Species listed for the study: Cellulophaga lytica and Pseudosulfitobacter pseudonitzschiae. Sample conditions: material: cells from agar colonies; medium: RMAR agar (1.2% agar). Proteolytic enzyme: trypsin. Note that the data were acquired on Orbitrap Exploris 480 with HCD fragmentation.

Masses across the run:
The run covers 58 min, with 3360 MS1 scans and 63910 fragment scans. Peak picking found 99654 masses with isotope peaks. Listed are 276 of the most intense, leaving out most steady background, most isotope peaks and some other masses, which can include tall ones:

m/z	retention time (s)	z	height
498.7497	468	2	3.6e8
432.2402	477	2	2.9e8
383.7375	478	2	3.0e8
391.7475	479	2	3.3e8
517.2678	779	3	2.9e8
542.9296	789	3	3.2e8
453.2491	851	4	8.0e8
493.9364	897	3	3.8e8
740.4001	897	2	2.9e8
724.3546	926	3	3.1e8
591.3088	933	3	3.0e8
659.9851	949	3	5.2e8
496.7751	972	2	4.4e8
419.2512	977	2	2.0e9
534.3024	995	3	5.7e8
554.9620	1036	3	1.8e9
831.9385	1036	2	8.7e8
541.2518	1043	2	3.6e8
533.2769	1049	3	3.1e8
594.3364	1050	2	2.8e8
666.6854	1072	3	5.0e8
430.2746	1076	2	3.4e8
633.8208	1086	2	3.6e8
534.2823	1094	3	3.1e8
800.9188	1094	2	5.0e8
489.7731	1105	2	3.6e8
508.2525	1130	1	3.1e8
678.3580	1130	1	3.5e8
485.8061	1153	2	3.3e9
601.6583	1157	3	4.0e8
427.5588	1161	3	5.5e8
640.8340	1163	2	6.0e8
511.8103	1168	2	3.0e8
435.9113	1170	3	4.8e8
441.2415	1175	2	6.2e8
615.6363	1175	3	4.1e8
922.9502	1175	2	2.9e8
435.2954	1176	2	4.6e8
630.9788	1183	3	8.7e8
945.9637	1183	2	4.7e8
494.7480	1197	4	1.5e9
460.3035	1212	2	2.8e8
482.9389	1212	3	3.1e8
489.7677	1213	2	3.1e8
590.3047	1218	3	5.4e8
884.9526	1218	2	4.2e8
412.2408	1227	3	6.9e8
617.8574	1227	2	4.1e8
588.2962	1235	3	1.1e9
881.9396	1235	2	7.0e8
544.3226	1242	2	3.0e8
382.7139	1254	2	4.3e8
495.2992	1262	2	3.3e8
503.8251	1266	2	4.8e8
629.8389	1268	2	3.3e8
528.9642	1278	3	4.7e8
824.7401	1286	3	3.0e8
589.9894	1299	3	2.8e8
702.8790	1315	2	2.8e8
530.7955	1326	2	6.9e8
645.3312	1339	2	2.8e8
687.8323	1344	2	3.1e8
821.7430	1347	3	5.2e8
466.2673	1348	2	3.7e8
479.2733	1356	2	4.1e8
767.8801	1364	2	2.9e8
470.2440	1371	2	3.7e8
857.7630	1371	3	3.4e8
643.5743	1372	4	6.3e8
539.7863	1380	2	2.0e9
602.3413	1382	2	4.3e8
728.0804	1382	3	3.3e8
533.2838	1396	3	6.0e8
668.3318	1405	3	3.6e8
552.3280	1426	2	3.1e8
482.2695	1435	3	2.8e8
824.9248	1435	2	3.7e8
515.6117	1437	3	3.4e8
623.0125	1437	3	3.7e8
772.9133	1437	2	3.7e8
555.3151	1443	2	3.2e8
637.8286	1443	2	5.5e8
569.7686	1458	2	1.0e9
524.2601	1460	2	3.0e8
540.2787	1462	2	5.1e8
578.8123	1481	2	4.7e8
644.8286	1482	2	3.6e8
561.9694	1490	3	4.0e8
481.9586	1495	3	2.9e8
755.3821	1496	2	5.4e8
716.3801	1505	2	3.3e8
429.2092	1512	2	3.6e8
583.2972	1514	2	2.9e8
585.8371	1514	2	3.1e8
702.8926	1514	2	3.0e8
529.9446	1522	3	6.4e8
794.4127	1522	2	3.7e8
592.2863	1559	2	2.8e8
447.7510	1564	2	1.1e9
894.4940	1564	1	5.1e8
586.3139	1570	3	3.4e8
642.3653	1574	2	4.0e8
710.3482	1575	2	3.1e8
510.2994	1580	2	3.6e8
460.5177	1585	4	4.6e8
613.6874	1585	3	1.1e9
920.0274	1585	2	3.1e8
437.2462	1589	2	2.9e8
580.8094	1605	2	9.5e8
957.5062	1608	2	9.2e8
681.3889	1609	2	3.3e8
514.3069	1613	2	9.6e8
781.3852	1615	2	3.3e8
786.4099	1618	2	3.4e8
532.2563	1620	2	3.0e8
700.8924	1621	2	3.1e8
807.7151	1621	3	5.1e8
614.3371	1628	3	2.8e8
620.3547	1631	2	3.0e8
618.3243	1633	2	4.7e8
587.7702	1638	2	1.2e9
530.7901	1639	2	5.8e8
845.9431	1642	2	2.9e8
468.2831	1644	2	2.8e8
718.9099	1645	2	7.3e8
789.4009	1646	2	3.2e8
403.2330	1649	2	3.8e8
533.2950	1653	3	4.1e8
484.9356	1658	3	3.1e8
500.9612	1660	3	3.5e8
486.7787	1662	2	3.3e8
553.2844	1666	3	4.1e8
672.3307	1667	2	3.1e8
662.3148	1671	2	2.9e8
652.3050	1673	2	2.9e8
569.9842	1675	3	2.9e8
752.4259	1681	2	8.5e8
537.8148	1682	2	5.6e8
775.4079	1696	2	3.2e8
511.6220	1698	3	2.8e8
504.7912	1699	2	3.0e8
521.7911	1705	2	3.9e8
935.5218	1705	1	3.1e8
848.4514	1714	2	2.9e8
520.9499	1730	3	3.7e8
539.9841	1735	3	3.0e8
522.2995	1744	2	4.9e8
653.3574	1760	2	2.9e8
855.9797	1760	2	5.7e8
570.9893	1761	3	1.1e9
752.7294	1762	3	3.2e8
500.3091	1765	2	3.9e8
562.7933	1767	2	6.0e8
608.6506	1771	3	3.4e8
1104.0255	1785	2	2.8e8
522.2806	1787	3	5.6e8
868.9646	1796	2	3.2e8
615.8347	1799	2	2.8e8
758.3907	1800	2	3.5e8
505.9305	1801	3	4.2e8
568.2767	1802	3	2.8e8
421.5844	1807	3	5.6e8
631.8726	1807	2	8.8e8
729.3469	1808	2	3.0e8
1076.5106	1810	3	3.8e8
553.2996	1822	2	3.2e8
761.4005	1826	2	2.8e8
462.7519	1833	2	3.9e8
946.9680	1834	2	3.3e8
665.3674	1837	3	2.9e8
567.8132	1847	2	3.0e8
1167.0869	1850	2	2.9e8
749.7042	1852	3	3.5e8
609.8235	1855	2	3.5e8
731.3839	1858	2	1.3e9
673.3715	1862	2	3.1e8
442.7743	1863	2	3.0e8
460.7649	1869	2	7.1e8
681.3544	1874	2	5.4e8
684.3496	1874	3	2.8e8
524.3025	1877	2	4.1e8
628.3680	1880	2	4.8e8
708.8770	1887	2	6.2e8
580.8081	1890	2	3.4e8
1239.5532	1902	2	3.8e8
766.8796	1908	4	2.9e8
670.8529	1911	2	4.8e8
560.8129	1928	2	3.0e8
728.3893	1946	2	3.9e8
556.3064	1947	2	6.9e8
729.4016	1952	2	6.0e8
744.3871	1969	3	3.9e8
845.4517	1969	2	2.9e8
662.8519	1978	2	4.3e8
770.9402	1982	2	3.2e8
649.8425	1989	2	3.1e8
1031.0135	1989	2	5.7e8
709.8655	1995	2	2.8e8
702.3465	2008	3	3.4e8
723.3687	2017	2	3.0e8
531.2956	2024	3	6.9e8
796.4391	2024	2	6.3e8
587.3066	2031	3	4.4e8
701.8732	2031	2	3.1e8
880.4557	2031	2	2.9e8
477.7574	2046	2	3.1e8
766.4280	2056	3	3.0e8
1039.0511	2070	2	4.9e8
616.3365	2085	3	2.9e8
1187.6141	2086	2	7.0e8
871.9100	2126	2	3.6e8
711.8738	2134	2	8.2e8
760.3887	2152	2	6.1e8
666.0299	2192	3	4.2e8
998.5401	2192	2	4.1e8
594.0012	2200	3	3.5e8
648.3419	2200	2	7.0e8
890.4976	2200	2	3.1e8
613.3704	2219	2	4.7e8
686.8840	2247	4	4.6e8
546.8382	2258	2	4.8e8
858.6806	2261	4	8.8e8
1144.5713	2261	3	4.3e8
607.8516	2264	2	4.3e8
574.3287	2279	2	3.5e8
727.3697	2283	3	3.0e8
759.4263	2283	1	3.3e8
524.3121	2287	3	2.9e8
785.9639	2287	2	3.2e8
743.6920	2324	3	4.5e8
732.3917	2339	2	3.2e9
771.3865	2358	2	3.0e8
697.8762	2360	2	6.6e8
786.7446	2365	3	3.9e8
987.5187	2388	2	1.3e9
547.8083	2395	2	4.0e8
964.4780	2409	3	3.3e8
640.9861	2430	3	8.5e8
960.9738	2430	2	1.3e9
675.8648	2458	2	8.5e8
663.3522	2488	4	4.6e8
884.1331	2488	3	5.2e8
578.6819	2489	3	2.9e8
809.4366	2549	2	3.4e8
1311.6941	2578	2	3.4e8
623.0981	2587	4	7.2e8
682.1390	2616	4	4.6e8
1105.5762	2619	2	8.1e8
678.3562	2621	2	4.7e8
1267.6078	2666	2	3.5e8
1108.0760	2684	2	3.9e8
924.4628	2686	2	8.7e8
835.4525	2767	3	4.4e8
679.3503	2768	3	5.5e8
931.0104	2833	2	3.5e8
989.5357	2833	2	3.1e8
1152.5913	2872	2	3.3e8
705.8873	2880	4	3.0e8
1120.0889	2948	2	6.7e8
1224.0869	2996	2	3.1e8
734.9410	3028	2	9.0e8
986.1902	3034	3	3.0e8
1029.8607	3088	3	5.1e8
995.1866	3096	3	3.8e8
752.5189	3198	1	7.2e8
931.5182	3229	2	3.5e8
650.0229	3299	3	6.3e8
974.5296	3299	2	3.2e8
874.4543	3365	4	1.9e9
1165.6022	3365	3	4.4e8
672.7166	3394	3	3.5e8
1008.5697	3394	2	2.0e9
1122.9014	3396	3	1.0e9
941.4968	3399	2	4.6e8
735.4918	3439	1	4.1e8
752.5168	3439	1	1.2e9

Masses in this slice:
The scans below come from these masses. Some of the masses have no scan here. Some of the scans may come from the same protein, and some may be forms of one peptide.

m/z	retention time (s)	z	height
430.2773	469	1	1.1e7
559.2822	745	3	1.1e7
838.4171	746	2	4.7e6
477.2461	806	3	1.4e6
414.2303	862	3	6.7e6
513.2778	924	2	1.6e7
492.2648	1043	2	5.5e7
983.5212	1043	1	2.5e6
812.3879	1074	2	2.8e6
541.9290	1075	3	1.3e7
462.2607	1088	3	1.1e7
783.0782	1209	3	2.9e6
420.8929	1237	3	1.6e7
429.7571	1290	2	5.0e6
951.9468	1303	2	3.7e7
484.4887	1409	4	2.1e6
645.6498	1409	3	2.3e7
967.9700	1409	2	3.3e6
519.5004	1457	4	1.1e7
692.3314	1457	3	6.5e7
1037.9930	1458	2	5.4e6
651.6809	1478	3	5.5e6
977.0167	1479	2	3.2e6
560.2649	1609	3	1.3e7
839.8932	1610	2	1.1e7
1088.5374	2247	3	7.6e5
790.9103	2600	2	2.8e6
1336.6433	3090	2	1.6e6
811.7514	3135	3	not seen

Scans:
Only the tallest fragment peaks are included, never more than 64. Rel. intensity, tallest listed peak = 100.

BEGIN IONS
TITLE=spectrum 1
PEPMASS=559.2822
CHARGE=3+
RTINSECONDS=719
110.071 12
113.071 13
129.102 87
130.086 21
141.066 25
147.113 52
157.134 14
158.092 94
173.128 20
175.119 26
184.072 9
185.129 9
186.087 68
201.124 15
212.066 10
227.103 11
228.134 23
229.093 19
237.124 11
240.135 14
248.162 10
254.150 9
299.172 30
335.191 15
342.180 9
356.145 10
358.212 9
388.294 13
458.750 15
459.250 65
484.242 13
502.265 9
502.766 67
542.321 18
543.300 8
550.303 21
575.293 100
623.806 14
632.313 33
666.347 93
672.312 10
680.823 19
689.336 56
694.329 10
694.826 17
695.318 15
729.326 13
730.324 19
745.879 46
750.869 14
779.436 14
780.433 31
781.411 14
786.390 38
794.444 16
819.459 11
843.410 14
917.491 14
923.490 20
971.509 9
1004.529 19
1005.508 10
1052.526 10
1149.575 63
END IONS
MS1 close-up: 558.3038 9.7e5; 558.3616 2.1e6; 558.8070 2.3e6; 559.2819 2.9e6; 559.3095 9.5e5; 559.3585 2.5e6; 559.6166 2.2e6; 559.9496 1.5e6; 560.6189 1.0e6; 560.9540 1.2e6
Candidate sequences:
- NAINNPEEKPAYSTK (almost certain)
What each peak is: y1-H2O = 129.102, y1-NH3 = 130.086, y1 = 147.113, internal AI-CO = 157.134, a2 = 158.092, internal AI = 185.129, b2 = 186.087, internal PE = 227.103, internal IN = 228.134, internal NN = 229.093, y2 = 248.162, b3 = 299.172, y3 = 335.191, internal INN = 342.180, internal PEE = 356.145, internal PEEK = 484.242, y10 2+ = 575.293, y11-NH3 2+ = 623.806, y11 2+ = 632.313, y6 = 666.347, y12-NH3 2+ = 680.823, y12 2+ = 689.336, y13 2+ = 745.879, y7 = 794.444, y8 = 923.490, y9 = 1052.526, y10 = 1149.575

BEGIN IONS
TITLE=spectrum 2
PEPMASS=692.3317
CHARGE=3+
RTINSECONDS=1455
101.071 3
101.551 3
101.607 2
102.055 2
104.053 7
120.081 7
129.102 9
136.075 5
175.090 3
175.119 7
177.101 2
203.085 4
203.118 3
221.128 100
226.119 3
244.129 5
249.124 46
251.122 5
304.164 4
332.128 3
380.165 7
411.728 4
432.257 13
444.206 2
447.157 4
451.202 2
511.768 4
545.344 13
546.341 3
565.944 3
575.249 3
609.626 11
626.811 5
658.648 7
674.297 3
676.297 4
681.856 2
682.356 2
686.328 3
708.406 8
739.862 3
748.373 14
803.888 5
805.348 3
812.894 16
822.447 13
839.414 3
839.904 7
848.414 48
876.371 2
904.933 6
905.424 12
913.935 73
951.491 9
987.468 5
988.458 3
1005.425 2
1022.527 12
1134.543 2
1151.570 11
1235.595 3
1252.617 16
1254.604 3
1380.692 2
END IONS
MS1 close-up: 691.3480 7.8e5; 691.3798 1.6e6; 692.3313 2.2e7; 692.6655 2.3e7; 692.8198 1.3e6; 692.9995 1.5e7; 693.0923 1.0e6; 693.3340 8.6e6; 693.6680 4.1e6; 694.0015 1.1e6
Candidate sequences:
- TFMAEDKTEAENYIKER (almost certain)
What each peak is: imm. E = 102.055, imm. M = 104.053, imm. F = 120.081, imm. Y = 136.075, internal MA-CO = 175.090, y1 = 175.119, internal MA = 203.085, a2 = 221.128, internal DK = 244.129, b2 = 249.124, y2 = 304.164, internal MAE = 332.128, b3 = 380.165, y6 2+ = 411.728, y3 = 432.257, internal AEDK = 444.206, internal MAED = 447.157, b4 = 451.202, y8 2+ = 511.768, y4 = 545.344, y14 3+ = 565.944, y15 3+ = 609.626, y10 2+ = 626.811, y16 3+ = 658.648, y11-H2O 2+ = 681.856, y11-H2O 2+ isotope = 682.356, prec-H2O 3+ = 686.328, y5 = 708.406, y12-NH3 2+ = 739.862, y12 2+ = 748.373, y13-H2O 2+ = 803.888, b7-H2O = 805.348, y13 2+ = 812.894, y6 = 822.447, y14-H2O 2+ = 839.414, y14-NH3 2+ = 839.904, y14 2+ = 848.414, y15-H2O 2+ = 904.933, y15-NH3 2+ = 905.424, y15 2+ = 913.935, y7 = 951.491, y16 2+ = 987.468, y8 = 1022.527, y9-NH3 = 1134.543, y9 = 1151.570, y10-NH3 = 1235.595, y10 = 1252.617

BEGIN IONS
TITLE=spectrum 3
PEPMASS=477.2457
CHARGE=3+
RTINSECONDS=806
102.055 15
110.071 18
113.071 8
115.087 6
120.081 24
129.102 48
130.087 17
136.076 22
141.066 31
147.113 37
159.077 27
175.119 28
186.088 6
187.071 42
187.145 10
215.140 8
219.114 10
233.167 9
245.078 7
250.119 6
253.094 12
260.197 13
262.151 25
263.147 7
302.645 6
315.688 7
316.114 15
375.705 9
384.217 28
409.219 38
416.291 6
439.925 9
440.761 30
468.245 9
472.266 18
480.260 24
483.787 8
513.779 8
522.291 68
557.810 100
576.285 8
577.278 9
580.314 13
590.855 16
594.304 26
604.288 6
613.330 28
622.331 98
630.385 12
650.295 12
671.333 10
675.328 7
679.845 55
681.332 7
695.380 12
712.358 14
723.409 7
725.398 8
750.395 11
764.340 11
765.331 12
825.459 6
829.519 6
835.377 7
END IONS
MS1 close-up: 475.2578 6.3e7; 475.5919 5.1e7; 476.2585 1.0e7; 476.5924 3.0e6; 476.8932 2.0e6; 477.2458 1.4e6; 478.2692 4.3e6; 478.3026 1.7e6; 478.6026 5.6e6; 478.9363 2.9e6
Candidate sequences:
- ADEAYIHGRIER (almost certain)
What each peak is: imm. E = 102.055, imm. H = 110.071, imm. Y = 136.076, a2 = 159.077, y1 = 175.119, b2 = 187.071, internal DE = 245.078, y5 2+ = 315.688, b3 = 316.114, y6-NH3 2+ = 375.705, y6 2+ = 384.217, y7 2+ = 440.761, y8-NH3 2+ = 513.779, y8 2+ = 522.291, y9 2+ = 557.810, y10 2+ = 622.331, y11-NH3 2+ = 671.333, y11 2+ = 679.845, y6-NH3 = 750.395

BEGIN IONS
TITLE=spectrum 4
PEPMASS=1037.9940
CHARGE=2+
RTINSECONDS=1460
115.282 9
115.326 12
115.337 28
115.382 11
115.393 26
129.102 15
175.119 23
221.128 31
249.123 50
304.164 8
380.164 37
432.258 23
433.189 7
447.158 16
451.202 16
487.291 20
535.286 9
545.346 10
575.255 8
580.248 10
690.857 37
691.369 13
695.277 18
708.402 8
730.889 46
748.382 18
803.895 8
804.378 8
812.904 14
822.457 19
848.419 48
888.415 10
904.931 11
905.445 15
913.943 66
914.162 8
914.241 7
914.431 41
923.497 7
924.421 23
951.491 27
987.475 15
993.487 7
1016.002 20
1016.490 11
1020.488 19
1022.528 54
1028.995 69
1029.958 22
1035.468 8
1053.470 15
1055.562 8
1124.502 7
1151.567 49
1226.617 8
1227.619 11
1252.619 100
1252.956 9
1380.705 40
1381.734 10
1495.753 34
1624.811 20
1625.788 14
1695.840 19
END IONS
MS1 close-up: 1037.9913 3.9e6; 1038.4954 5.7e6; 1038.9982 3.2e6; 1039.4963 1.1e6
Same neutral mass as scan 2, in a different charge state and at about the same time. The peaks in common include scan 2's y8, y9, y10, y12 2+, y13 2+, y14 2+, y15 2+ and y16 2+.
Candidate sequences:
- TFMAEDKTEAENYIKER (almost certain)
What each peak is: y1 = 175.119, a2 = 221.128, b2 = 249.123, y2 = 304.164, b3 = 380.164, y3 = 432.258, b4-H2O = 433.189, internal MAED = 447.158, b4 = 451.202, y4 = 545.346, b5 = 580.248, y11 2+ = 690.857, y5-NH3 = 691.369, b6 = 695.277, y5 = 708.402, y12 2+ = 748.382, y13-H2O 2+ = 803.895, y13-NH3 2+ = 804.378, y13 2+ = 812.904, y6 = 822.457, y14 2+ = 848.419, y15-H2O 2+ = 904.931, y15 2+ = 913.943, b8 = 924.421, y7 = 951.491, y16 2+ = 987.475, y8 = 1022.528, prec-H2O 2+ = 1028.995, b9-H2O = 1035.468, b9 = 1053.470, b10 = 1124.502, y9 = 1151.567, y10 = 1252.619, y11 = 1380.705, y12 = 1495.753, y13 = 1624.811, y14 = 1695.840

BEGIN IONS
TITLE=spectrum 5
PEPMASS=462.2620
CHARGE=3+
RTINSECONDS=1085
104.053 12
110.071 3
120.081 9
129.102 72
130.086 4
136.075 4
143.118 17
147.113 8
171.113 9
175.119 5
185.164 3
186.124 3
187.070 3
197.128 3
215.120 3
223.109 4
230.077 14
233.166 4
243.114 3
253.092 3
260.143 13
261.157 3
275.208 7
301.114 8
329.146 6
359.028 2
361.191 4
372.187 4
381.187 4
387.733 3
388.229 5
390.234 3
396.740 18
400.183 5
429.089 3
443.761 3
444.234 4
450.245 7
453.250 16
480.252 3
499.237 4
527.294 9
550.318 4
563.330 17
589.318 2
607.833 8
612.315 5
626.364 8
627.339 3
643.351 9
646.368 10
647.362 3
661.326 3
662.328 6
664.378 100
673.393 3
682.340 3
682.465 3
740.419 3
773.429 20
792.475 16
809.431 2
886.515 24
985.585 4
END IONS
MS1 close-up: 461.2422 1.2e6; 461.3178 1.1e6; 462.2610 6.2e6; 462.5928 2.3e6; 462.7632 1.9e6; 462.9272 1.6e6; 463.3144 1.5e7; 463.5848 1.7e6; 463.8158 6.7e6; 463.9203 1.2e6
Candidate sequences:
- VADNVLFVHDKK (highly likely)
What each peak is: imm. H = 110.071, imm. F = 120.081, y1-H2O = 129.102, y1-NH3 = 130.086, a2 = 143.118, y1 = 147.113, b2 = 171.113, y2 = 275.208, internal ADN = 301.114, internal DNV = 329.146, a4 = 372.187, internal HDK = 381.187, y3 = 390.234, b4 = 400.183, y7 2+ = 443.761, y4 = 527.294, y9 2+ = 550.318, y10 2+ = 607.833, y5 = 626.364, y11 2+ = 643.351, y6 = 773.429, y7 = 886.515, y8 = 985.585
Likely also present: MKTLQFR (2+, m/z 462.26): y1 = 175.119, b2 = 260.143, b3 = 361.191, y3 = 450.245, y4 = 563.330, y5 = 664.378, y6 = 792.475

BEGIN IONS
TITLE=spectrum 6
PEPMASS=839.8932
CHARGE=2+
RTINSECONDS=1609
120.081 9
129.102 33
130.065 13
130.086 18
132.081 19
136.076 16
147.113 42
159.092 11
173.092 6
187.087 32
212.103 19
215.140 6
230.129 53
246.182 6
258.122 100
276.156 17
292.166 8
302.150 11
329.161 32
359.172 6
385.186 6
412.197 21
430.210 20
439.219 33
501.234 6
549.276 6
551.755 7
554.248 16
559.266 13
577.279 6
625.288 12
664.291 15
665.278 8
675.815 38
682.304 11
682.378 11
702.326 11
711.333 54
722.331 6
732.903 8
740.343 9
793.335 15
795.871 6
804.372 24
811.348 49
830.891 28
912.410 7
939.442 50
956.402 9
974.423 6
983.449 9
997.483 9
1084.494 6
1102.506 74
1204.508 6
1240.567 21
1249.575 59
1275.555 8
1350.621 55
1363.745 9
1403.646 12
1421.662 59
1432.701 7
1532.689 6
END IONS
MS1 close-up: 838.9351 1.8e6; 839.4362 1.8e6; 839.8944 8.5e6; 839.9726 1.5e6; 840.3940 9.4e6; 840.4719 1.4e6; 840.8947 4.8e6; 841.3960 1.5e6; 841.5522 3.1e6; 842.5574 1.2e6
Candidate sequences:
- AWATFYKEQDYEK (almost certain)
What each peak is: imm. F = 120.081, y1-H2O = 129.102, y1-NH3 = 130.086, imm. Y = 136.076, y1 = 147.113, imm. W = 159.092, internal AT = 173.092, a2 = 230.129, b2 = 258.122, y2 = 276.156, internal YK = 292.166, b3 = 329.161, internal WAT = 359.172, b4-H2O = 412.197, b4 = 430.210, y3 = 439.219, internal KEQD = 501.234, y8 2+ = 551.755, y4 = 554.248, b5-H2O = 559.266, b5 = 577.279, y9 2+ = 625.288, y5-H2O = 664.291, y5-NH3 = 665.278, y10 2+ = 675.815, y5 = 682.304, y11 2+ = 711.333, b6-H2O = 722.331, b6 = 740.343, y6-H2O = 793.335, y12 2+ = 804.372, y6 = 811.348, prec-H2O 2+ = 830.891, y7 = 939.442, b8 = 997.483, y8-H2O = 1084.494, y8 = 1102.506, b10 = 1240.567, y9 = 1249.575, y10 = 1350.621, y11 = 1421.662

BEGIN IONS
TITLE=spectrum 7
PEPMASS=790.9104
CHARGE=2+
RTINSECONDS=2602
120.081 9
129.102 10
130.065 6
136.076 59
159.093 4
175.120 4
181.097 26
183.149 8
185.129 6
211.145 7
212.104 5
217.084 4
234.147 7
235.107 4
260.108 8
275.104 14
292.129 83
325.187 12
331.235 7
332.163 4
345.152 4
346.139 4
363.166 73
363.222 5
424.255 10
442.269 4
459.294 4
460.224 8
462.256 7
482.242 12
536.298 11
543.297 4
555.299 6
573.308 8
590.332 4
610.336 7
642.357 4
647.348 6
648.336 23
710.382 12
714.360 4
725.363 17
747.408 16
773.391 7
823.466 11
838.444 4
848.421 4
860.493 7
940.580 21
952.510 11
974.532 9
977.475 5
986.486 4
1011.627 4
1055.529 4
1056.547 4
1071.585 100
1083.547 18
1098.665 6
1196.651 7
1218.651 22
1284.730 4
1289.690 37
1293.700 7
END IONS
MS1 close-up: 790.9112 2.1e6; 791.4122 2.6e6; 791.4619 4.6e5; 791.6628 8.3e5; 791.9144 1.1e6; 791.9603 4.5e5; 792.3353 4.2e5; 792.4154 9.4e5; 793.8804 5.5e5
Candidate sequences:
- YQAFPNIVWDISK (almost certain)
What each peak is: imm. F = 120.081, y1-H2O = 129.102, imm. Y = 136.076, imm. W = 159.093, internal PN = 212.104, y2 = 234.147, b2-NH3 = 275.104, b2 = 292.129, internal PNI = 325.187, b3-H2O = 345.152, b3-NH3 = 346.139, b3 = 363.166, internal PNIV = 424.255, y4 = 462.256, y9 2+ = 536.298, internal PNIVW = 610.336, y5 = 648.336, internal PNIVWD = 725.363, y6 = 747.408, y7 = 860.493, y8 = 974.532, y9 = 1071.585, y10 = 1218.651, y11 = 1289.690

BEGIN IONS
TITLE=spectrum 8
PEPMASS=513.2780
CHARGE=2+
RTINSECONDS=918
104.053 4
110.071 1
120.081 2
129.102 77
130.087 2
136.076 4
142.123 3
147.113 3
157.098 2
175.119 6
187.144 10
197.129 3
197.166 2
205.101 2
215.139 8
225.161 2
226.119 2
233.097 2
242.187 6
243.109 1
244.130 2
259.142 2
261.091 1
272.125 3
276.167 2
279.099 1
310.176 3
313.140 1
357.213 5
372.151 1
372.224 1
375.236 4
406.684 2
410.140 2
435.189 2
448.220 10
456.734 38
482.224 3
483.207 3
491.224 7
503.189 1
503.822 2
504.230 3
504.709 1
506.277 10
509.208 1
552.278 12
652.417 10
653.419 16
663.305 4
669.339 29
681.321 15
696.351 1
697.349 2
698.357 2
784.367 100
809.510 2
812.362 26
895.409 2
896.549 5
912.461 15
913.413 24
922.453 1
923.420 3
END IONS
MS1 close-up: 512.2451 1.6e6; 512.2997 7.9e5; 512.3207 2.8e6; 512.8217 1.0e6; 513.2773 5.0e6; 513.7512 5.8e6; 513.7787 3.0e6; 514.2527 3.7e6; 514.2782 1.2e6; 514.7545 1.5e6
Candidate sequences:
- IKDYMVTR (almost certain)
What each peak is: imm. M = 104.053, imm. Y = 136.076, y1 = 175.119, b2-NH3 = 225.161, b2 = 242.187, internal KD = 244.130, y2-NH3 = 259.142, y2 = 276.167, internal DY = 279.099, b3 = 357.213, y3 = 375.236, internal DYM = 410.140, y7-NH3 2+ = 448.220, y7 2+ = 456.734, y4 = 506.277, internal DYMV = 509.208, y5 = 669.339, y6 = 784.367, y7 = 912.461
Likely also present: ITMEGGQYK (2+, m/z 513.75): y1 = 147.113, b2 = 215.139, y2 = 310.176, y5 = 552.278, y6 = 681.321, y7 = 812.362, y8 = 913.413

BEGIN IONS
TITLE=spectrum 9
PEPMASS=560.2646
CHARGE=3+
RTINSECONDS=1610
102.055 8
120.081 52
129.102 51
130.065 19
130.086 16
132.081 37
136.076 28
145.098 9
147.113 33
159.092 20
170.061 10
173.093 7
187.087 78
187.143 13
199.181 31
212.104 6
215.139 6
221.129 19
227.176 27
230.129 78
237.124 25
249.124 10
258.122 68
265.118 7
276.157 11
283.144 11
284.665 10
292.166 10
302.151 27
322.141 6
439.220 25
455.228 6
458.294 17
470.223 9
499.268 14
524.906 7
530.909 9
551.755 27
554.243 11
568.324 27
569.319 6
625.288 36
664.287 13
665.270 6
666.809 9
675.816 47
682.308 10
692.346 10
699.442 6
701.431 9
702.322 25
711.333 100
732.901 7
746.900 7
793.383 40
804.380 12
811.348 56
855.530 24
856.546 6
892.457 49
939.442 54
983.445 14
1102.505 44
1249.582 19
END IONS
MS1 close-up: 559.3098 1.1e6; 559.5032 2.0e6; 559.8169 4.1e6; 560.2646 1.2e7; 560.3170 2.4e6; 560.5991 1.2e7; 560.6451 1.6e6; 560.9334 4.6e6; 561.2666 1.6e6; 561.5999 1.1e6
Same neutral mass as scan 6, at another charge and at about the same time. Shared peaks include scan 6's y7, y8, y8 2+, y9, y9 2+, y10 2+, y11 2+ and y12 2+.
Candidate sequences:
- AWATFYKEQDYEK (almost certain)
What each peak is: imm. E = 102.055, imm. F = 120.081, y1-H2O = 129.102, y1-NH3 = 130.086, imm. Y = 136.076, internal AT-CO = 145.098, y1 = 147.113, imm. W = 159.092, internal AT = 173.093, internal TF-CO = 221.129, a2 = 230.129, internal TF = 249.124, b2 = 258.122, y2 = 276.157, internal YK = 292.166, y3 = 439.220, y7 2+ = 470.223, y8 2+ = 551.755, y4 = 554.243, y9 2+ = 625.288, y5-H2O = 664.287, y5-NH3 = 665.270, y10-H2O 2+ = 666.809, y10 2+ = 675.816, y5 = 682.308, b11 2+ = 702.322, y11 2+ = 711.333, y12 2+ = 804.380, y6 = 811.348, y7 = 939.442, y8 = 1102.505, y9 = 1249.582
Likely also present: TYGVQIPITK (2+, m/z 560.33): b2 = 265.118, b3 = 322.141, y4 = 458.294, y6 = 699.442, y8 = 855.530

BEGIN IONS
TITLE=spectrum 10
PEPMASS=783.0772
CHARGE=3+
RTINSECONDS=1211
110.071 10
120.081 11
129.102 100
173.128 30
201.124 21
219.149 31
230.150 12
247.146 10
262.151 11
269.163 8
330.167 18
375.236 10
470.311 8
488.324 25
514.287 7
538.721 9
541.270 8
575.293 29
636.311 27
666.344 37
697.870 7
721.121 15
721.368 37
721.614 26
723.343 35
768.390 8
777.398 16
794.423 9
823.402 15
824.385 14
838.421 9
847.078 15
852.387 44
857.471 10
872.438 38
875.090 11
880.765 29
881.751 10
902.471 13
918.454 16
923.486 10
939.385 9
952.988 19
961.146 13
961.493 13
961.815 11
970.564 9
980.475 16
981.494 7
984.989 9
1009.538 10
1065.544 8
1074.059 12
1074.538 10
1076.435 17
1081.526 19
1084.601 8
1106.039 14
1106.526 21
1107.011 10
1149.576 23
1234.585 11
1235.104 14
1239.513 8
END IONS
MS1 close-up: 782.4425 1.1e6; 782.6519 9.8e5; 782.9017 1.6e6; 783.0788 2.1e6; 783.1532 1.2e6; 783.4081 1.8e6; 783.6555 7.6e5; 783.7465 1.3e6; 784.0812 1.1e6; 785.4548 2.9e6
Compared with scan 1, the neutral mass is about 671.38 Da heavier. The peaks in common include that scan's y6, y8, y10 and y10 2+. Shifted by that mass: that scan's b2 to 857.471 (b8 here), b3 to 970.564 (b9 here).
Candidate sequences:
- SLELTKNAINNPEEKPAYSTK (almost certain)
What each peak is: y1-H2O = 129.102, a2 = 173.128, b2 = 201.124, y2-H2O = 230.150, b3 = 330.167, y10 2+ = 575.293, y6 = 666.344, b14-H2O 2+ = 768.390, b14 2+ = 777.398, y15 2+ = 838.421, b8 = 857.471, y16 2+ = 902.471, y8 = 923.486, y17 2+ = 952.988, b9 = 970.564, y18 2+ = 1009.538, y19-NH3 2+ = 1065.544, y19 2+ = 1074.059, b10 = 1084.601, y10 = 1149.576

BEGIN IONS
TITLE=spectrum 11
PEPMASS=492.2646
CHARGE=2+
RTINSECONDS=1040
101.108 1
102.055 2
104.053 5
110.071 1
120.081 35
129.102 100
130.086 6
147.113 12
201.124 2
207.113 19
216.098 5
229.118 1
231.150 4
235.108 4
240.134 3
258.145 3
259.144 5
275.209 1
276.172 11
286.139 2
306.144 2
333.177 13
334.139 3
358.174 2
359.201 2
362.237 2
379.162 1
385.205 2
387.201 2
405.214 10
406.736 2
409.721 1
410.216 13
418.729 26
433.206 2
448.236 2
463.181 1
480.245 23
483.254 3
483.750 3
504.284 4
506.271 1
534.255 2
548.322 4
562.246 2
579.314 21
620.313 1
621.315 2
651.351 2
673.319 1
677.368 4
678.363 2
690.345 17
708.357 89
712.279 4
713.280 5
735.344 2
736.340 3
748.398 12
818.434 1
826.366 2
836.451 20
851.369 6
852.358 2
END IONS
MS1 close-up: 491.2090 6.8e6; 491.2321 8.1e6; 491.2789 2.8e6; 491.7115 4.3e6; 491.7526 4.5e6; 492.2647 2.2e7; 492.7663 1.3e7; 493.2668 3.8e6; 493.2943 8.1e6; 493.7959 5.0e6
Candidate sequences:
- FKEVFGEK (almost certain)
What each peak is: imm. K = 101.108, imm. E = 102.055, imm. F = 120.081, y1-H2O = 129.102, y1-NH3 = 130.086, y1 = 147.113, internal EV-CO = 201.124, internal EV = 229.118, y2-H2O = 258.145, b2-NH3 = 259.144, b2 = 276.172, y3 = 333.177, internal FGE = 334.139, b3-H2O = 387.201, b3 = 405.214, y7-H2O 2+ = 409.721, y7-NH3 2+ = 410.216, y7 2+ = 418.729, internal EVFG = 433.206, y4 = 480.245, prec-H2O 2+ = 483.254, prec-NH3 2+ = 483.750, b4 = 504.284, y5 = 579.314, b5 = 651.351, y6-H2O = 690.345, y6 = 708.357, y7-H2O = 818.434, y7 = 836.451
Likely also present: MDDNFSPR (2+, m/z 491.21): y3 = 359.201, y4 = 506.271, y5 = 620.313, y6 = 735.344

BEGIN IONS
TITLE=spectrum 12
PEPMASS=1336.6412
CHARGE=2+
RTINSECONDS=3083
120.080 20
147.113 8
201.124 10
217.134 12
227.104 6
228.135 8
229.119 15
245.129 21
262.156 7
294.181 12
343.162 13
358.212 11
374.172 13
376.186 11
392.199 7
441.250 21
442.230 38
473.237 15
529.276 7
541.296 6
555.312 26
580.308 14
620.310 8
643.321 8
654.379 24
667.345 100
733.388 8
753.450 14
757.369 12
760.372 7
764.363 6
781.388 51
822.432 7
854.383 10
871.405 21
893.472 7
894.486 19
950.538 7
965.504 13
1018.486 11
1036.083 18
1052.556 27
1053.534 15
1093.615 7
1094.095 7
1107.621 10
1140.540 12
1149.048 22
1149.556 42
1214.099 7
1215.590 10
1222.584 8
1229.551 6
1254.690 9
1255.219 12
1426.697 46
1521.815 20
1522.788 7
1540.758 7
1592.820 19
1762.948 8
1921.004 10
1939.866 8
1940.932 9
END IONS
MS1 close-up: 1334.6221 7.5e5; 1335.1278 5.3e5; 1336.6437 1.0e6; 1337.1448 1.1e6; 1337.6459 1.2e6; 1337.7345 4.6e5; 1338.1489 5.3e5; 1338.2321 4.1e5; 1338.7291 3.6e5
Candidate sequences:
- DIFPFLGNNNNPNYSALNPEFFK (almost certain)
What each peak is: imm. F = 120.080, y1 = 147.113, a2 = 201.124, internal FP-CO = 217.134, internal PE = 227.104, b2 = 229.119, internal FP = 245.129, y2 = 294.181, internal IFP = 358.212, internal PEF = 374.172, b3 = 376.186, internal FPF = 392.199, y3 = 441.250, b4 = 473.237, internal PFLGN = 529.276, b5 = 620.310, internal PFLGNN = 643.321, y5 = 667.345, b6 = 733.388, y6-NH3 = 764.363, y6 = 781.388, y7 = 894.486, y8 = 965.504, b9 = 1018.486, y9 = 1052.556, y20-NH3 2+ = 1140.540, y20 2+ = 1149.048, y20 2+ isotope = 1149.556, y10 = 1215.590, y21 2+ = 1222.584, b11-NH3 = 1229.551, y12 = 1426.697, y13 = 1540.758, y17 = 1939.866
Likely also present: NIDVIVVGTGLAGGSAAATLAELGYNVK (2+, m/z 1337.23): b2 = 228.135, b3 = 343.162, b4 = 442.230, b5 = 555.312, y5 = 580.308, b6 = 654.379, b7 = 753.450, y7 = 822.432, y8 = 893.472, y17 = 1592.820, y21 = 1921.004

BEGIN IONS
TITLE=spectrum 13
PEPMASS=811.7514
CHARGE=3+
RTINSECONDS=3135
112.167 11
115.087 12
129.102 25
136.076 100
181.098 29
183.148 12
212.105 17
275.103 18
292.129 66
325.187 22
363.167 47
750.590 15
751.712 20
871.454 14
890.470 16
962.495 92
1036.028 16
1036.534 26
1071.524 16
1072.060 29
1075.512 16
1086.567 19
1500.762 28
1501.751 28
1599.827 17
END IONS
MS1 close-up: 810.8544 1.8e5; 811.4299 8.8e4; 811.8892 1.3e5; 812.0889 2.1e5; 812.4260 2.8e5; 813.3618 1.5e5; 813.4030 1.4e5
Compared with scan 7, the neutral mass is about 852.43 Da heavier. Recurring here: that scan's b2 and b3. Shifted by that mass, divided by the ion's charge: that scan's y2 to 1086.567 (y9 here), y5 to 1500.762 (y12 here), y6 to 1599.827 (y13 here), y9 2+ to 962.495 (y16 2+ here).
Candidate sequences:
- YQAFPNIVWDISKEALYYGR (highly likely)
What each peak is: imm. Y = 136.076, internal PN = 212.105, b2-NH3 = 275.103, b2 = 292.129, internal PNI = 325.187, b3 = 363.167, y16 2+ = 962.495, y17 2+ = 1036.028, y17 2+ isotope = 1036.534, y9 = 1086.567, y12 = 1500.762, y13 = 1599.827

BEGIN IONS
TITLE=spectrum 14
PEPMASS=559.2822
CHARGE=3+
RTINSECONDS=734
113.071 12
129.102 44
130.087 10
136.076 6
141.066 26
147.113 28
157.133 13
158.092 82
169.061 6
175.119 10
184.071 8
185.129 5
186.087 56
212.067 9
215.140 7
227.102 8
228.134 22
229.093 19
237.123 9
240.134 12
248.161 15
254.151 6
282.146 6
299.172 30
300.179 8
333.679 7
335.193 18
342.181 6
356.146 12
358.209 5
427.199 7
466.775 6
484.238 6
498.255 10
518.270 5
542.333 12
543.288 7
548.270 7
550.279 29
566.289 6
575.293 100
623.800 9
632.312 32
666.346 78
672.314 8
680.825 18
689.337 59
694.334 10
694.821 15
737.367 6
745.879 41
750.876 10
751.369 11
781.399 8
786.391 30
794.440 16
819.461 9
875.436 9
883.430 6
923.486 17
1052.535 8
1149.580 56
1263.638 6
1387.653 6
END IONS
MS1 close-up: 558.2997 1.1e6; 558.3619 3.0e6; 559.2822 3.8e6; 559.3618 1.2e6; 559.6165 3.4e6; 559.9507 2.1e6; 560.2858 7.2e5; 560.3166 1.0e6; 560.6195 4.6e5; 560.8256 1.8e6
Same precursor as scan 1 and at about the same time. The peaks in common include scan 1's y7, y8, y9, y10, y10 2+, y11 2+, y12 2+ and y13 2+.
Candidate sequences:
- NAINNPEEKPAYSTK (almost certain)
What each peak is: y1-H2O = 129.102, y1-NH3 = 130.087, imm. Y = 136.076, y1 = 147.113, internal AI-CO = 157.133, a2 = 158.092, b2-NH3 = 169.061, internal AI = 185.129, b2 = 186.087, internal PE = 227.102, internal IN = 228.134, internal NN = 229.093, y2 = 248.161, b3-NH3 = 282.146, b3 = 299.172, y6 2+ = 333.679, y3 = 335.193, internal PEE = 356.146, internal PEEK = 484.238, y4 = 498.255, y10-H2O 2+ = 566.289, y10 2+ = 575.293, y11-NH3 2+ = 623.800, y11 2+ = 632.312, y6 = 666.346, y12-NH3 2+ = 680.825, y12 2+ = 689.337, y13-NH3 2+ = 737.367, y13 2+ = 745.879, y14 2+ = 781.399, y7 = 794.440, y8 = 923.486, y9 = 1052.535, y10 = 1149.580

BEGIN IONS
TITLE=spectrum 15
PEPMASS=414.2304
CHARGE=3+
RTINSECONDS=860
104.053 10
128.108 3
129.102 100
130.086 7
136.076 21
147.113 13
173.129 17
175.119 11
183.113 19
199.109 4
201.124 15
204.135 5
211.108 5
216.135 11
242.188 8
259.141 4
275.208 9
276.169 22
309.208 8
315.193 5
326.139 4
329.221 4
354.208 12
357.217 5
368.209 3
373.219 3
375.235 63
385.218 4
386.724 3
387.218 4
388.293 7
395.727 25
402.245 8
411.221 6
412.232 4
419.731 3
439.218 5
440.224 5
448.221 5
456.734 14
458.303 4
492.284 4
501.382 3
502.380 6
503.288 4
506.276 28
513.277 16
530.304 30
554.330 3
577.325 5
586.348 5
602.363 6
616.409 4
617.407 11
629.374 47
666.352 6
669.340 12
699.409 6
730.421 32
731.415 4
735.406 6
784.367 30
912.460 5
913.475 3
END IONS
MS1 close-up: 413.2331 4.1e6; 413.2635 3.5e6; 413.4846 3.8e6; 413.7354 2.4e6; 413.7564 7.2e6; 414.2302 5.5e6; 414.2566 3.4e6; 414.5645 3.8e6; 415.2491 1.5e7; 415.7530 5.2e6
Against scan 8, the neutral mass is about 215.13 Da heavier. The peaks in common include that scan's y1, y2, y3, y4, y5, y6, y7 and y7 2+.
Candidate sequences:
- SKIKDYMVTR (almost certain)
What each peak is: imm. M = 104.053, imm. Y = 136.076, y1 = 175.119, b2-NH3 = 199.109, b2 = 216.135, y2-NH3 = 259.141, y2 = 276.169, b3 = 329.221, internal IKD = 357.217, b6 2+ = 368.209, y3 = 375.235, y9 3+ = 385.218, y7-NH3 2+ = 448.221, y7 2+ = 456.734, y4 = 506.276, y8 2+ = 513.277, b5-H2O = 554.330, y9 2+ = 577.325, y5 = 669.340, b6 = 735.406, y6 = 784.367, y7 = 912.460

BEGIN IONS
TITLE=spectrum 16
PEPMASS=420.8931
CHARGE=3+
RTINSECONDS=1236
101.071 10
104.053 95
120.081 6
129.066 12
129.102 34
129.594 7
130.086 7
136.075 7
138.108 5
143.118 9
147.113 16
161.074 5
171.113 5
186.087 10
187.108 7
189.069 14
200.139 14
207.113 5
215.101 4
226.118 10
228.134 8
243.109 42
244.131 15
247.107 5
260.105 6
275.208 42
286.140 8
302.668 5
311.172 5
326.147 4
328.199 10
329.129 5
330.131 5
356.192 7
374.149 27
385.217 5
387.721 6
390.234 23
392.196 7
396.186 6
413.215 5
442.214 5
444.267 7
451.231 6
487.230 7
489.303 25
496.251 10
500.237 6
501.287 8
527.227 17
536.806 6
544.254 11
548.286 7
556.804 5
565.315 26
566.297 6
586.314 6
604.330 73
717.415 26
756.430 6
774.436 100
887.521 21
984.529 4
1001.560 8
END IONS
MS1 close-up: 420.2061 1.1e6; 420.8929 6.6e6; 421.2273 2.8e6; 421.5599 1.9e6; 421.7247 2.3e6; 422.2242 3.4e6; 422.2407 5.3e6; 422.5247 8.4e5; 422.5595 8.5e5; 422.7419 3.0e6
Candidate sequences:
- MGANLGLDVDKK (almost certain)
What each peak is: internal GA-CO = 101.071, imm. M = 104.053, internal GA = 129.066, y1-H2O = 129.102, y2-NH3 2+ = 129.594, y1-NH3 = 130.086, y2 2+ = 138.108, internal LG-CO = 143.118, y1 = 147.113, a2 = 161.074, internal LG = 171.113, internal AN = 186.087, y3-NH3 2+ = 187.108, b2 = 189.069, internal NL-CO = 200.139, internal DV = 215.101, internal NL = 228.134, internal GAN = 243.109, internal DK = 244.131, b3 = 260.105, y2 = 275.208, internal GLD = 286.140, y5 2+ = 302.668, internal DVD = 330.131, internal GANL = 356.192, b4 = 374.149, y7 2+ = 387.721, y3 = 390.234, y8 2+ = 444.267, b5 = 487.230, y4 = 489.303, y9 2+ = 501.287, b6-NH3 = 527.227, y10 2+ = 536.806, b6 = 544.254, y11-NH3 2+ = 556.804, y11 2+ = 565.315, y5-H2O = 586.314, y5 = 604.330, y6 = 717.415, y7-H2O = 756.430, y7 = 774.436, y8 = 887.521, y9-NH3 = 984.529, y9 = 1001.560

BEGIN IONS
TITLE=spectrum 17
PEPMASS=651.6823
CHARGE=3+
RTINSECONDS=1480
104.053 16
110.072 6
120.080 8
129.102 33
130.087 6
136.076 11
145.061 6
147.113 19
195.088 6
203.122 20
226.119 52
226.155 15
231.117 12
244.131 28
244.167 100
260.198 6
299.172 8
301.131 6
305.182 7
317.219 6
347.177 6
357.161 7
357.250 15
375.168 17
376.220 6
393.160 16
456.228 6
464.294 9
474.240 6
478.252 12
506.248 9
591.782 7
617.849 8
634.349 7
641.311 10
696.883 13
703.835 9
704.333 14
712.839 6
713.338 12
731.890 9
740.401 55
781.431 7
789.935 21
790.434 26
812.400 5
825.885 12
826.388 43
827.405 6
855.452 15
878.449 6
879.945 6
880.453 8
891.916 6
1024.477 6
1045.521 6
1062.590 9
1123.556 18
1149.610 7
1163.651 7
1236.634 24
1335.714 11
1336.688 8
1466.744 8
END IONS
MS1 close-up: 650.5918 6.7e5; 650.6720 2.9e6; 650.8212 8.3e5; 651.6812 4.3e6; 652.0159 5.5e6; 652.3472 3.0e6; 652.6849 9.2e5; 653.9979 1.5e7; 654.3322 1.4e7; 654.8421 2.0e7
Candidate sequences:
- GSVMVSSAATNNHGALVIPK (almost certain)
What each peak is: imm. M = 104.053, imm. H = 110.072, y1-H2O = 129.102, y1-NH3 = 130.087, b2 = 145.061, y1 = 147.113, internal HG = 195.088, internal VM-CO = 203.122, b3-H2O = 226.119, y2-H2O = 226.155, internal VM = 231.117, b3 = 244.131, y2 = 244.167, a4 = 347.177, b4-H2O = 357.161, y3 = 357.250, b4 = 375.168, b5-H2O = 456.228, b5 = 474.240, y12 2+ = 617.849, y14 2+ = 696.883, y15-NH3 2+ = 731.890, y15 2+ = 740.401, y16-NH3 2+ = 781.431, y16 2+ = 789.935, y16 2+ isotope = 790.434, y11 = 1163.651

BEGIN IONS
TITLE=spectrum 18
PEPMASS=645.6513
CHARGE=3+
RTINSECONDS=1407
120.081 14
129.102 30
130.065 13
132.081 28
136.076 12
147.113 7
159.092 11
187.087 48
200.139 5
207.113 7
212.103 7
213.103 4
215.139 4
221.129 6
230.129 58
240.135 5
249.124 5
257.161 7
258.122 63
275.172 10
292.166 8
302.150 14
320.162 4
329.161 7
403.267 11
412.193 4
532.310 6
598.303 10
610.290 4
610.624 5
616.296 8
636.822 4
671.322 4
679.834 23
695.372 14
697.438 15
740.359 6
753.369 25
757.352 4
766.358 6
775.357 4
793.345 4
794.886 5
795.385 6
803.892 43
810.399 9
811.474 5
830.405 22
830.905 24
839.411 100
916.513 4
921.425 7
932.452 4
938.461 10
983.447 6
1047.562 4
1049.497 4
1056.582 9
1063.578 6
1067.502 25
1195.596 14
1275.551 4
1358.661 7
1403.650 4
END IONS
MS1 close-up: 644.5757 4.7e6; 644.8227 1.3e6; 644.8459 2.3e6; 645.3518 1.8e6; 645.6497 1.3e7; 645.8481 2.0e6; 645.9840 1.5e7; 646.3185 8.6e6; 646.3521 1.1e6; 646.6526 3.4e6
Relative to scan 9, this peptide measures about 256.16 Da heavier. Recurring here: scan 9's b2 and y1. Moved by the same mass: that scan's y2 to 532.310 (y4 here), y3 to 695.372 (y5 here), y4 to 810.399 (y6 here), y5 to 938.461 (y7 here), y6 to 1067.502 (y8 here).
Candidate sequences:
- AWATFYKEQDYEKQK (almost certain)
What each peak is: imm. F = 120.081, y1-H2O = 129.102, imm. Y = 136.076, y1 = 147.113, imm. W = 159.092, internal TF-CO = 221.129, a2 = 230.129, internal TF = 249.124, y2-H2O = 257.161, b2 = 258.122, y2 = 275.172, internal YK = 292.166, internal ATF-H2O = 302.150, internal ATF = 320.162, b3 = 329.161, y3 = 403.267, y4 = 532.310, y9 2+ = 598.303, y10-NH3 2+ = 671.322, y10 2+ = 679.834, y5 = 695.372, y11 2+ = 753.369, y12-H2O 2+ = 794.886, y12-NH3 2+ = 795.385, y12 2+ = 803.892, y6 = 810.399, y13-H2O 2+ = 830.405, y13-NH3 2+ = 830.905, y13 2+ = 839.411, y7-NH3 = 921.425, y14 2+ = 932.452, y7 = 938.461, y8-H2O = 1049.497, y8 = 1067.502, y9 = 1195.596, y10 = 1358.661

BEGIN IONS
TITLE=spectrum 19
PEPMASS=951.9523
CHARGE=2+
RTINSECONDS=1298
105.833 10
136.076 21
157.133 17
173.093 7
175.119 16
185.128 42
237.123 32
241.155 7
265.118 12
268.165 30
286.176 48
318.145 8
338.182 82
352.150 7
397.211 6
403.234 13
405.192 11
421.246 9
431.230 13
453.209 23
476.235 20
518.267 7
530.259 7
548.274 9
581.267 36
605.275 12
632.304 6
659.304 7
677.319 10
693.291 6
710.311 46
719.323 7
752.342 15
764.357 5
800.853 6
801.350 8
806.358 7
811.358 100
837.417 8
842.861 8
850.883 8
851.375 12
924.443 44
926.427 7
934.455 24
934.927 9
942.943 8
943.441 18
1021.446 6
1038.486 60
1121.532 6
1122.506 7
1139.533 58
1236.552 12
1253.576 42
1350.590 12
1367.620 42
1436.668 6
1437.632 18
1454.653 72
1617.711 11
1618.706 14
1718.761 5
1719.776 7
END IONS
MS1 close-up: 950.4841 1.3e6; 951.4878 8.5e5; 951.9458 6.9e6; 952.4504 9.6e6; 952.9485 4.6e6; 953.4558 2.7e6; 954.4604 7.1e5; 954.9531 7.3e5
Candidate sequences:
- IATYSNNTNLTEQDYR (almost certain)
What each peak is: imm. Y = 136.076, a2 = 157.133, internal AT = 173.093, y1 = 175.119, b2 = 185.128, internal TY-CO = 237.123, internal TY = 265.118, b3-H2O = 268.165, b3 = 286.176, y2 = 338.182, internal TYS = 352.150, b4-H2O = 431.230, y3 = 453.209, y4 = 581.267, b6-H2O = 632.304, y5-NH3 = 693.291, y5 = 710.311, y12-NH3 2+ = 719.323, b7 = 764.357, y13-NH3 2+ = 800.853, y13-NH3 2+ isotope = 801.350, y6 = 811.358, y14-H2O 2+ = 850.883, y14-NH3 2+ = 851.375, y7 = 924.443, prec-H2O 2+ = 942.943, prec-NH3 2+ = 943.441, y8 = 1038.486, y9-H2O = 1121.532, y9-NH3 = 1122.506, y9 = 1139.533, y10-NH3 = 1236.552, y10 = 1253.576, y11-NH3 = 1350.590, y11 = 1367.620, y12-NH3 = 1437.632, y12 = 1454.653, y13 = 1617.711, y13 isotope = 1618.706, y14 = 1718.761, y14 isotope = 1719.776

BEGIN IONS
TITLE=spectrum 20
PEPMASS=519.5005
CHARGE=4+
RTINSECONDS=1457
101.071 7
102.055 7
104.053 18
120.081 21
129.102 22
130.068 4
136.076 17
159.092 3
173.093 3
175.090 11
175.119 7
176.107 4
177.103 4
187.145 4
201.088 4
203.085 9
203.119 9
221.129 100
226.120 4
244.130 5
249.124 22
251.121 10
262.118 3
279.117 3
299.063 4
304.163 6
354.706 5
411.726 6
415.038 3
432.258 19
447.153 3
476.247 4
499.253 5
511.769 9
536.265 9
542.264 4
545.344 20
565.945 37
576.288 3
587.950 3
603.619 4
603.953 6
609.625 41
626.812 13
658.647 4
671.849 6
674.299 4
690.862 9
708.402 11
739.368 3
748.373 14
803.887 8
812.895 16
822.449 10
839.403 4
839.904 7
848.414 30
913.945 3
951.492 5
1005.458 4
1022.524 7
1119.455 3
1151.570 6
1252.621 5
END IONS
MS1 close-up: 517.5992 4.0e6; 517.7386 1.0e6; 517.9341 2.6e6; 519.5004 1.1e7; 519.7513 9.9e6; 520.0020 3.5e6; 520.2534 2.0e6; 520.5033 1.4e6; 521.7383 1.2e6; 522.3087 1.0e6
The same neutral mass as scan 2, at another charge and at about the same time. The peaks in common include scan 2's y10 2+, y12 2+, y13 2+, y14 2+, y14 3+, y15 2+, y15 3+ and y16 3+.
Candidate sequences:
- TFMAEDKTEAENYIKER (almost certain)
What each peak is: imm. E = 102.055, imm. M = 104.053, imm. F = 120.081, imm. Y = 136.076, internal AE-CO = 173.093, internal MA-CO = 175.090, y1 = 175.119, internal AE = 201.088, internal MA = 203.085, a2 = 221.129, internal DK = 244.130, b2 = 249.124, internal FM-CO = 251.121, internal FM = 279.117, y2 = 304.163, y5 2+ = 354.706, y6 2+ = 411.726, y3 = 432.258, internal MAED = 447.153, y7 2+ = 476.247, y12 3+ = 499.253, y8 2+ = 511.769, y13 3+ = 542.264, y4 = 545.344, y14 3+ = 565.945, y9 2+ = 576.288, y15 3+ = 609.625, y10 2+ = 626.812, y16 3+ = 658.647, y11 2+ = 690.862, y5 = 708.402, y12-H2O 2+ = 739.368, y12 2+ = 748.373, y13-H2O 2+ = 803.887, y13 2+ = 812.895, y6 = 822.449, y14-H2O 2+ = 839.403, y14-NH3 2+ = 839.904, y14 2+ = 848.414, y15 2+ = 913.945, y7 = 951.492, y8 = 1022.524, y9 = 1151.570, y10 = 1252.621

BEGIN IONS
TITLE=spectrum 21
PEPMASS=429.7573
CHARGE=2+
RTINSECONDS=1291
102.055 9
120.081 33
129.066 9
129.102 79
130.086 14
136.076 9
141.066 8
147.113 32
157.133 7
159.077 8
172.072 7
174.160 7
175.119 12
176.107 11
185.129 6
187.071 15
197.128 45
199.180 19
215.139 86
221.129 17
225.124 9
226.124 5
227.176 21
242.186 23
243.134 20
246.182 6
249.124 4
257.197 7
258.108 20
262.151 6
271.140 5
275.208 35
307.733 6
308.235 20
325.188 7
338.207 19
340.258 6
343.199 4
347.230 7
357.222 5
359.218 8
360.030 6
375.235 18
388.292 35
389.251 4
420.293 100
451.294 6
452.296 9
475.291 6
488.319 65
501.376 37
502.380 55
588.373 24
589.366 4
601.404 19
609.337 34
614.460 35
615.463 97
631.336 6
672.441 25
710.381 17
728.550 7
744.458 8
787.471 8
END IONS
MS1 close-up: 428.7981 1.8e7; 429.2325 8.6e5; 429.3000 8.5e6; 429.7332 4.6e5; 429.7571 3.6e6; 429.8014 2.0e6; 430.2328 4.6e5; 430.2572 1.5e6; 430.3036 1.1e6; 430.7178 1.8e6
Candidate sequences:
- ADAILISR (almost certain)
What each peak is: a2 = 159.077, y1 = 175.119, b2 = 187.071, b3 = 258.108, y2 = 262.151, y3-H2O = 357.222, y3 = 375.235, y4 = 488.319, y5 = 601.404, y6 = 672.441, y7 = 787.471

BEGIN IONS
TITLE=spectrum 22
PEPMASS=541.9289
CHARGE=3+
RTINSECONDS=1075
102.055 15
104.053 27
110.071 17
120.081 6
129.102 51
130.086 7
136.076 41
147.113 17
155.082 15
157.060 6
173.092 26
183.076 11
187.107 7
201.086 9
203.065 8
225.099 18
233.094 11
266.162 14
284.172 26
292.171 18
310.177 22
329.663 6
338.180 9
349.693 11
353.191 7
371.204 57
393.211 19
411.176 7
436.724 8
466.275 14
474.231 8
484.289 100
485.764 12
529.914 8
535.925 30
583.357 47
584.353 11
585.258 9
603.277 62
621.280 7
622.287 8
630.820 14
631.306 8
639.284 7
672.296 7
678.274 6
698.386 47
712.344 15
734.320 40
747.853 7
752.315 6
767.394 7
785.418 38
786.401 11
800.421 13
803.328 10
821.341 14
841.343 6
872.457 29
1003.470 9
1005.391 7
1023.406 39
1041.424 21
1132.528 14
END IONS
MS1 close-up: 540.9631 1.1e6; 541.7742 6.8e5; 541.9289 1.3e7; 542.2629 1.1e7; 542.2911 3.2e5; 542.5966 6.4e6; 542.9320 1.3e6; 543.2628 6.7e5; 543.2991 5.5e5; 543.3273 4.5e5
Candidate sequences:
- EAYKEMSSDVLSHK (almost certain)
What each peak is: a1 = 102.055, imm. M = 104.053, imm. H = 110.071, y1-H2O = 129.102, y1-NH3 = 130.086, imm. Y = 136.076, y1 = 147.113, a2 = 173.092, b2-H2O = 183.076, b2 = 201.086, internal SD = 203.065, internal SH = 225.099, y2-H2O = 266.162, y2 = 284.172, internal LSH = 338.180, y6 2+ = 349.693, y3-H2O = 353.191, y3 = 371.204, y7 2+ = 393.211, b7-H2O 2+ = 411.176, y8 2+ = 436.724, y4-H2O = 466.275, b4-H2O = 474.231, y4 = 484.289, prec-H2O 3+ = 535.925, y5 = 583.357, b5-H2O = 603.277, b5 = 621.280, y11 2+ = 630.820, y6 = 698.386, y12 2+ = 712.344, b6-H2O = 734.320, y13 2+ = 747.853, b6 = 752.315, y7-H2O = 767.394, y7 = 785.418, b7-H2O = 821.341, y8 = 872.457, y9 = 1003.470, b9-H2O = 1023.406, b9 = 1041.424, y10 = 1132.528

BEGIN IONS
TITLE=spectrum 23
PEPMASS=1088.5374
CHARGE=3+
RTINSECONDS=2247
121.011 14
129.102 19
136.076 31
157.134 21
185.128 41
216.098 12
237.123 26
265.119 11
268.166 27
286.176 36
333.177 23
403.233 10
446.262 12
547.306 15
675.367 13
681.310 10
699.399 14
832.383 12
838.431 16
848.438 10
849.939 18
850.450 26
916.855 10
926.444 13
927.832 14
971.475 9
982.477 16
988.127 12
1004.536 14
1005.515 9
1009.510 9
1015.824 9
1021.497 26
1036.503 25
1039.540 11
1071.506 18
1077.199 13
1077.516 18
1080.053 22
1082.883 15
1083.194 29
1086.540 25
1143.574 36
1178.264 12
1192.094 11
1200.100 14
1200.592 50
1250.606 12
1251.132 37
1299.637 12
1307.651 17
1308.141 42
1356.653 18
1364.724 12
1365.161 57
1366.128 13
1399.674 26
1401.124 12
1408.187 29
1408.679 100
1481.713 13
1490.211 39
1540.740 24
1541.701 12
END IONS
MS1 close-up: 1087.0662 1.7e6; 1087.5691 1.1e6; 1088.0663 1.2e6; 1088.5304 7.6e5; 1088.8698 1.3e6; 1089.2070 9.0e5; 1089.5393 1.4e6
Candidate sequences:
- IATYSNNTNLTEQDYRNLNSLYQTLGEK (almost certain)
What each peak is: y1-H2O = 129.102, imm. Y = 136.076, a2 = 157.134, b2 = 185.128, b3-H2O = 268.166, b3 = 286.176, y3 = 333.177, y4 = 446.262, y5 = 547.306, y6 = 675.367, y7 = 838.431, y14 2+ = 849.939, y16 2+ = 971.475, y18-H2O 2+ = 1077.516, y18 2+ = 1086.540, y20 2+ = 1200.100, y21 2+ = 1250.606, y22 2+ = 1307.651, y24-NH3 2+ = 1399.674, y24 2+ = 1408.187

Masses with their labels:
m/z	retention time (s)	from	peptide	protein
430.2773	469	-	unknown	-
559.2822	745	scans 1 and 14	NAINNPEEKPAYSTK	Redoxin domain protein (F0RG96)
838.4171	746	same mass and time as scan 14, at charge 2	NAINNPEEKPAYSTK	Redoxin domain protein (F0RG96)
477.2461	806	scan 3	ADEAYIHGRIER	Uncharacterized protein (F0R9F6)
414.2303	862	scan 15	SKIKDYMVTR	Redoxin domain protein (F0RG96)
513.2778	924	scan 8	IKDYMVTR	Redoxin domain protein (F0RG96)
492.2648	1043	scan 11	FKEVFGEK	Redoxin domain protein (F0RG96)
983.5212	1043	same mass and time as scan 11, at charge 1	FKEVFGEK	Redoxin domain protein (F0RG96)
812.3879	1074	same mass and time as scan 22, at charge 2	EAYKEMSSDVLSHK	Redoxin domain protein (F0RG96)
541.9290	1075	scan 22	EAYKEMSSDVLSHK	Redoxin domain protein (F0RG96)
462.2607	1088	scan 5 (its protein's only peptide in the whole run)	VADNVLFVHDKK	ThiJ/PfpI domain-containing protein (F0RHS4) (rests on one peptide)
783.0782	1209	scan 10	SLELTKNAINNPEEKPAYSTK	Redoxin domain protein (F0RG96)
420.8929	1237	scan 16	MGANLGLDVDKK	Redoxin domain protein (F0RG96)
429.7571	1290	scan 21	ADAILISR	Uncharacterized protein (F0R9F6)
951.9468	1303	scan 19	IATYSNNTNLTEQDYR	Redoxin domain protein (F0RG96)
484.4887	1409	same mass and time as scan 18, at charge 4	AWATFYKEQDYEKQK	Redoxin domain protein (F0RG96)
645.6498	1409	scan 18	AWATFYKEQDYEKQK	Redoxin domain protein (F0RG96)
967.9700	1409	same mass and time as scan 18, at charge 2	AWATFYKEQDYEKQK	Redoxin domain protein (F0RG96)
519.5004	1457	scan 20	TFMAEDKTEAENYIKER	Redoxin domain protein (F0RG96)
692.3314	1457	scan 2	TFMAEDKTEAENYIKER	Redoxin domain protein (F0RG96)
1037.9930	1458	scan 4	TFMAEDKTEAENYIKER	Redoxin domain protein (F0RG96)
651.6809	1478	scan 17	GSVMVSSAATNNHGALVIPK	Uncharacterized protein (F0R9F6)
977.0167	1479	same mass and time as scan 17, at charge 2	GSVMVSSAATNNHGALVIPK	Uncharacterized protein (F0R9F6)
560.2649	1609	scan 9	AWATFYKEQDYEK	Redoxin domain protein (F0RG96)
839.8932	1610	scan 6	AWATFYKEQDYEK	Redoxin domain protein (F0RG96)
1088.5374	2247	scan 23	IATYSNNTNLTEQDYRNLNSLYQTLGEK	Redoxin domain protein (F0RG96)
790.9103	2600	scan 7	YQAFPNIVWDISK	Uncharacterized protein (F0R9F6)
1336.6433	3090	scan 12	DIFPFLGNNNNPNYSALNPEFFK	Uncharacterized protein (F0R9F6)
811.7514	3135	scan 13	YQAFPNIVWDISKEALYYGR	Uncharacterized protein (F0R9F6)

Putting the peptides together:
- Scans 1, 2, 4, 6, 8, 9, 10, 11, 14, 15, 16, 18, 19, 20, 22 and 23: 12 peptides of Redoxin domain protein (Celly_2267, F0RG96). These scans cover residues 142-167, 180-224, 248-262, 268-285 and 340-360 of its 638 residues.
- Scans 3, 7, 12, 13, 17 and 21: 6 peptides of Uncharacterized protein (Celly_0443, F0R9F6). These scans cover residues 112-131, 214-236, 284-315 and 530-537 of its 539 residues.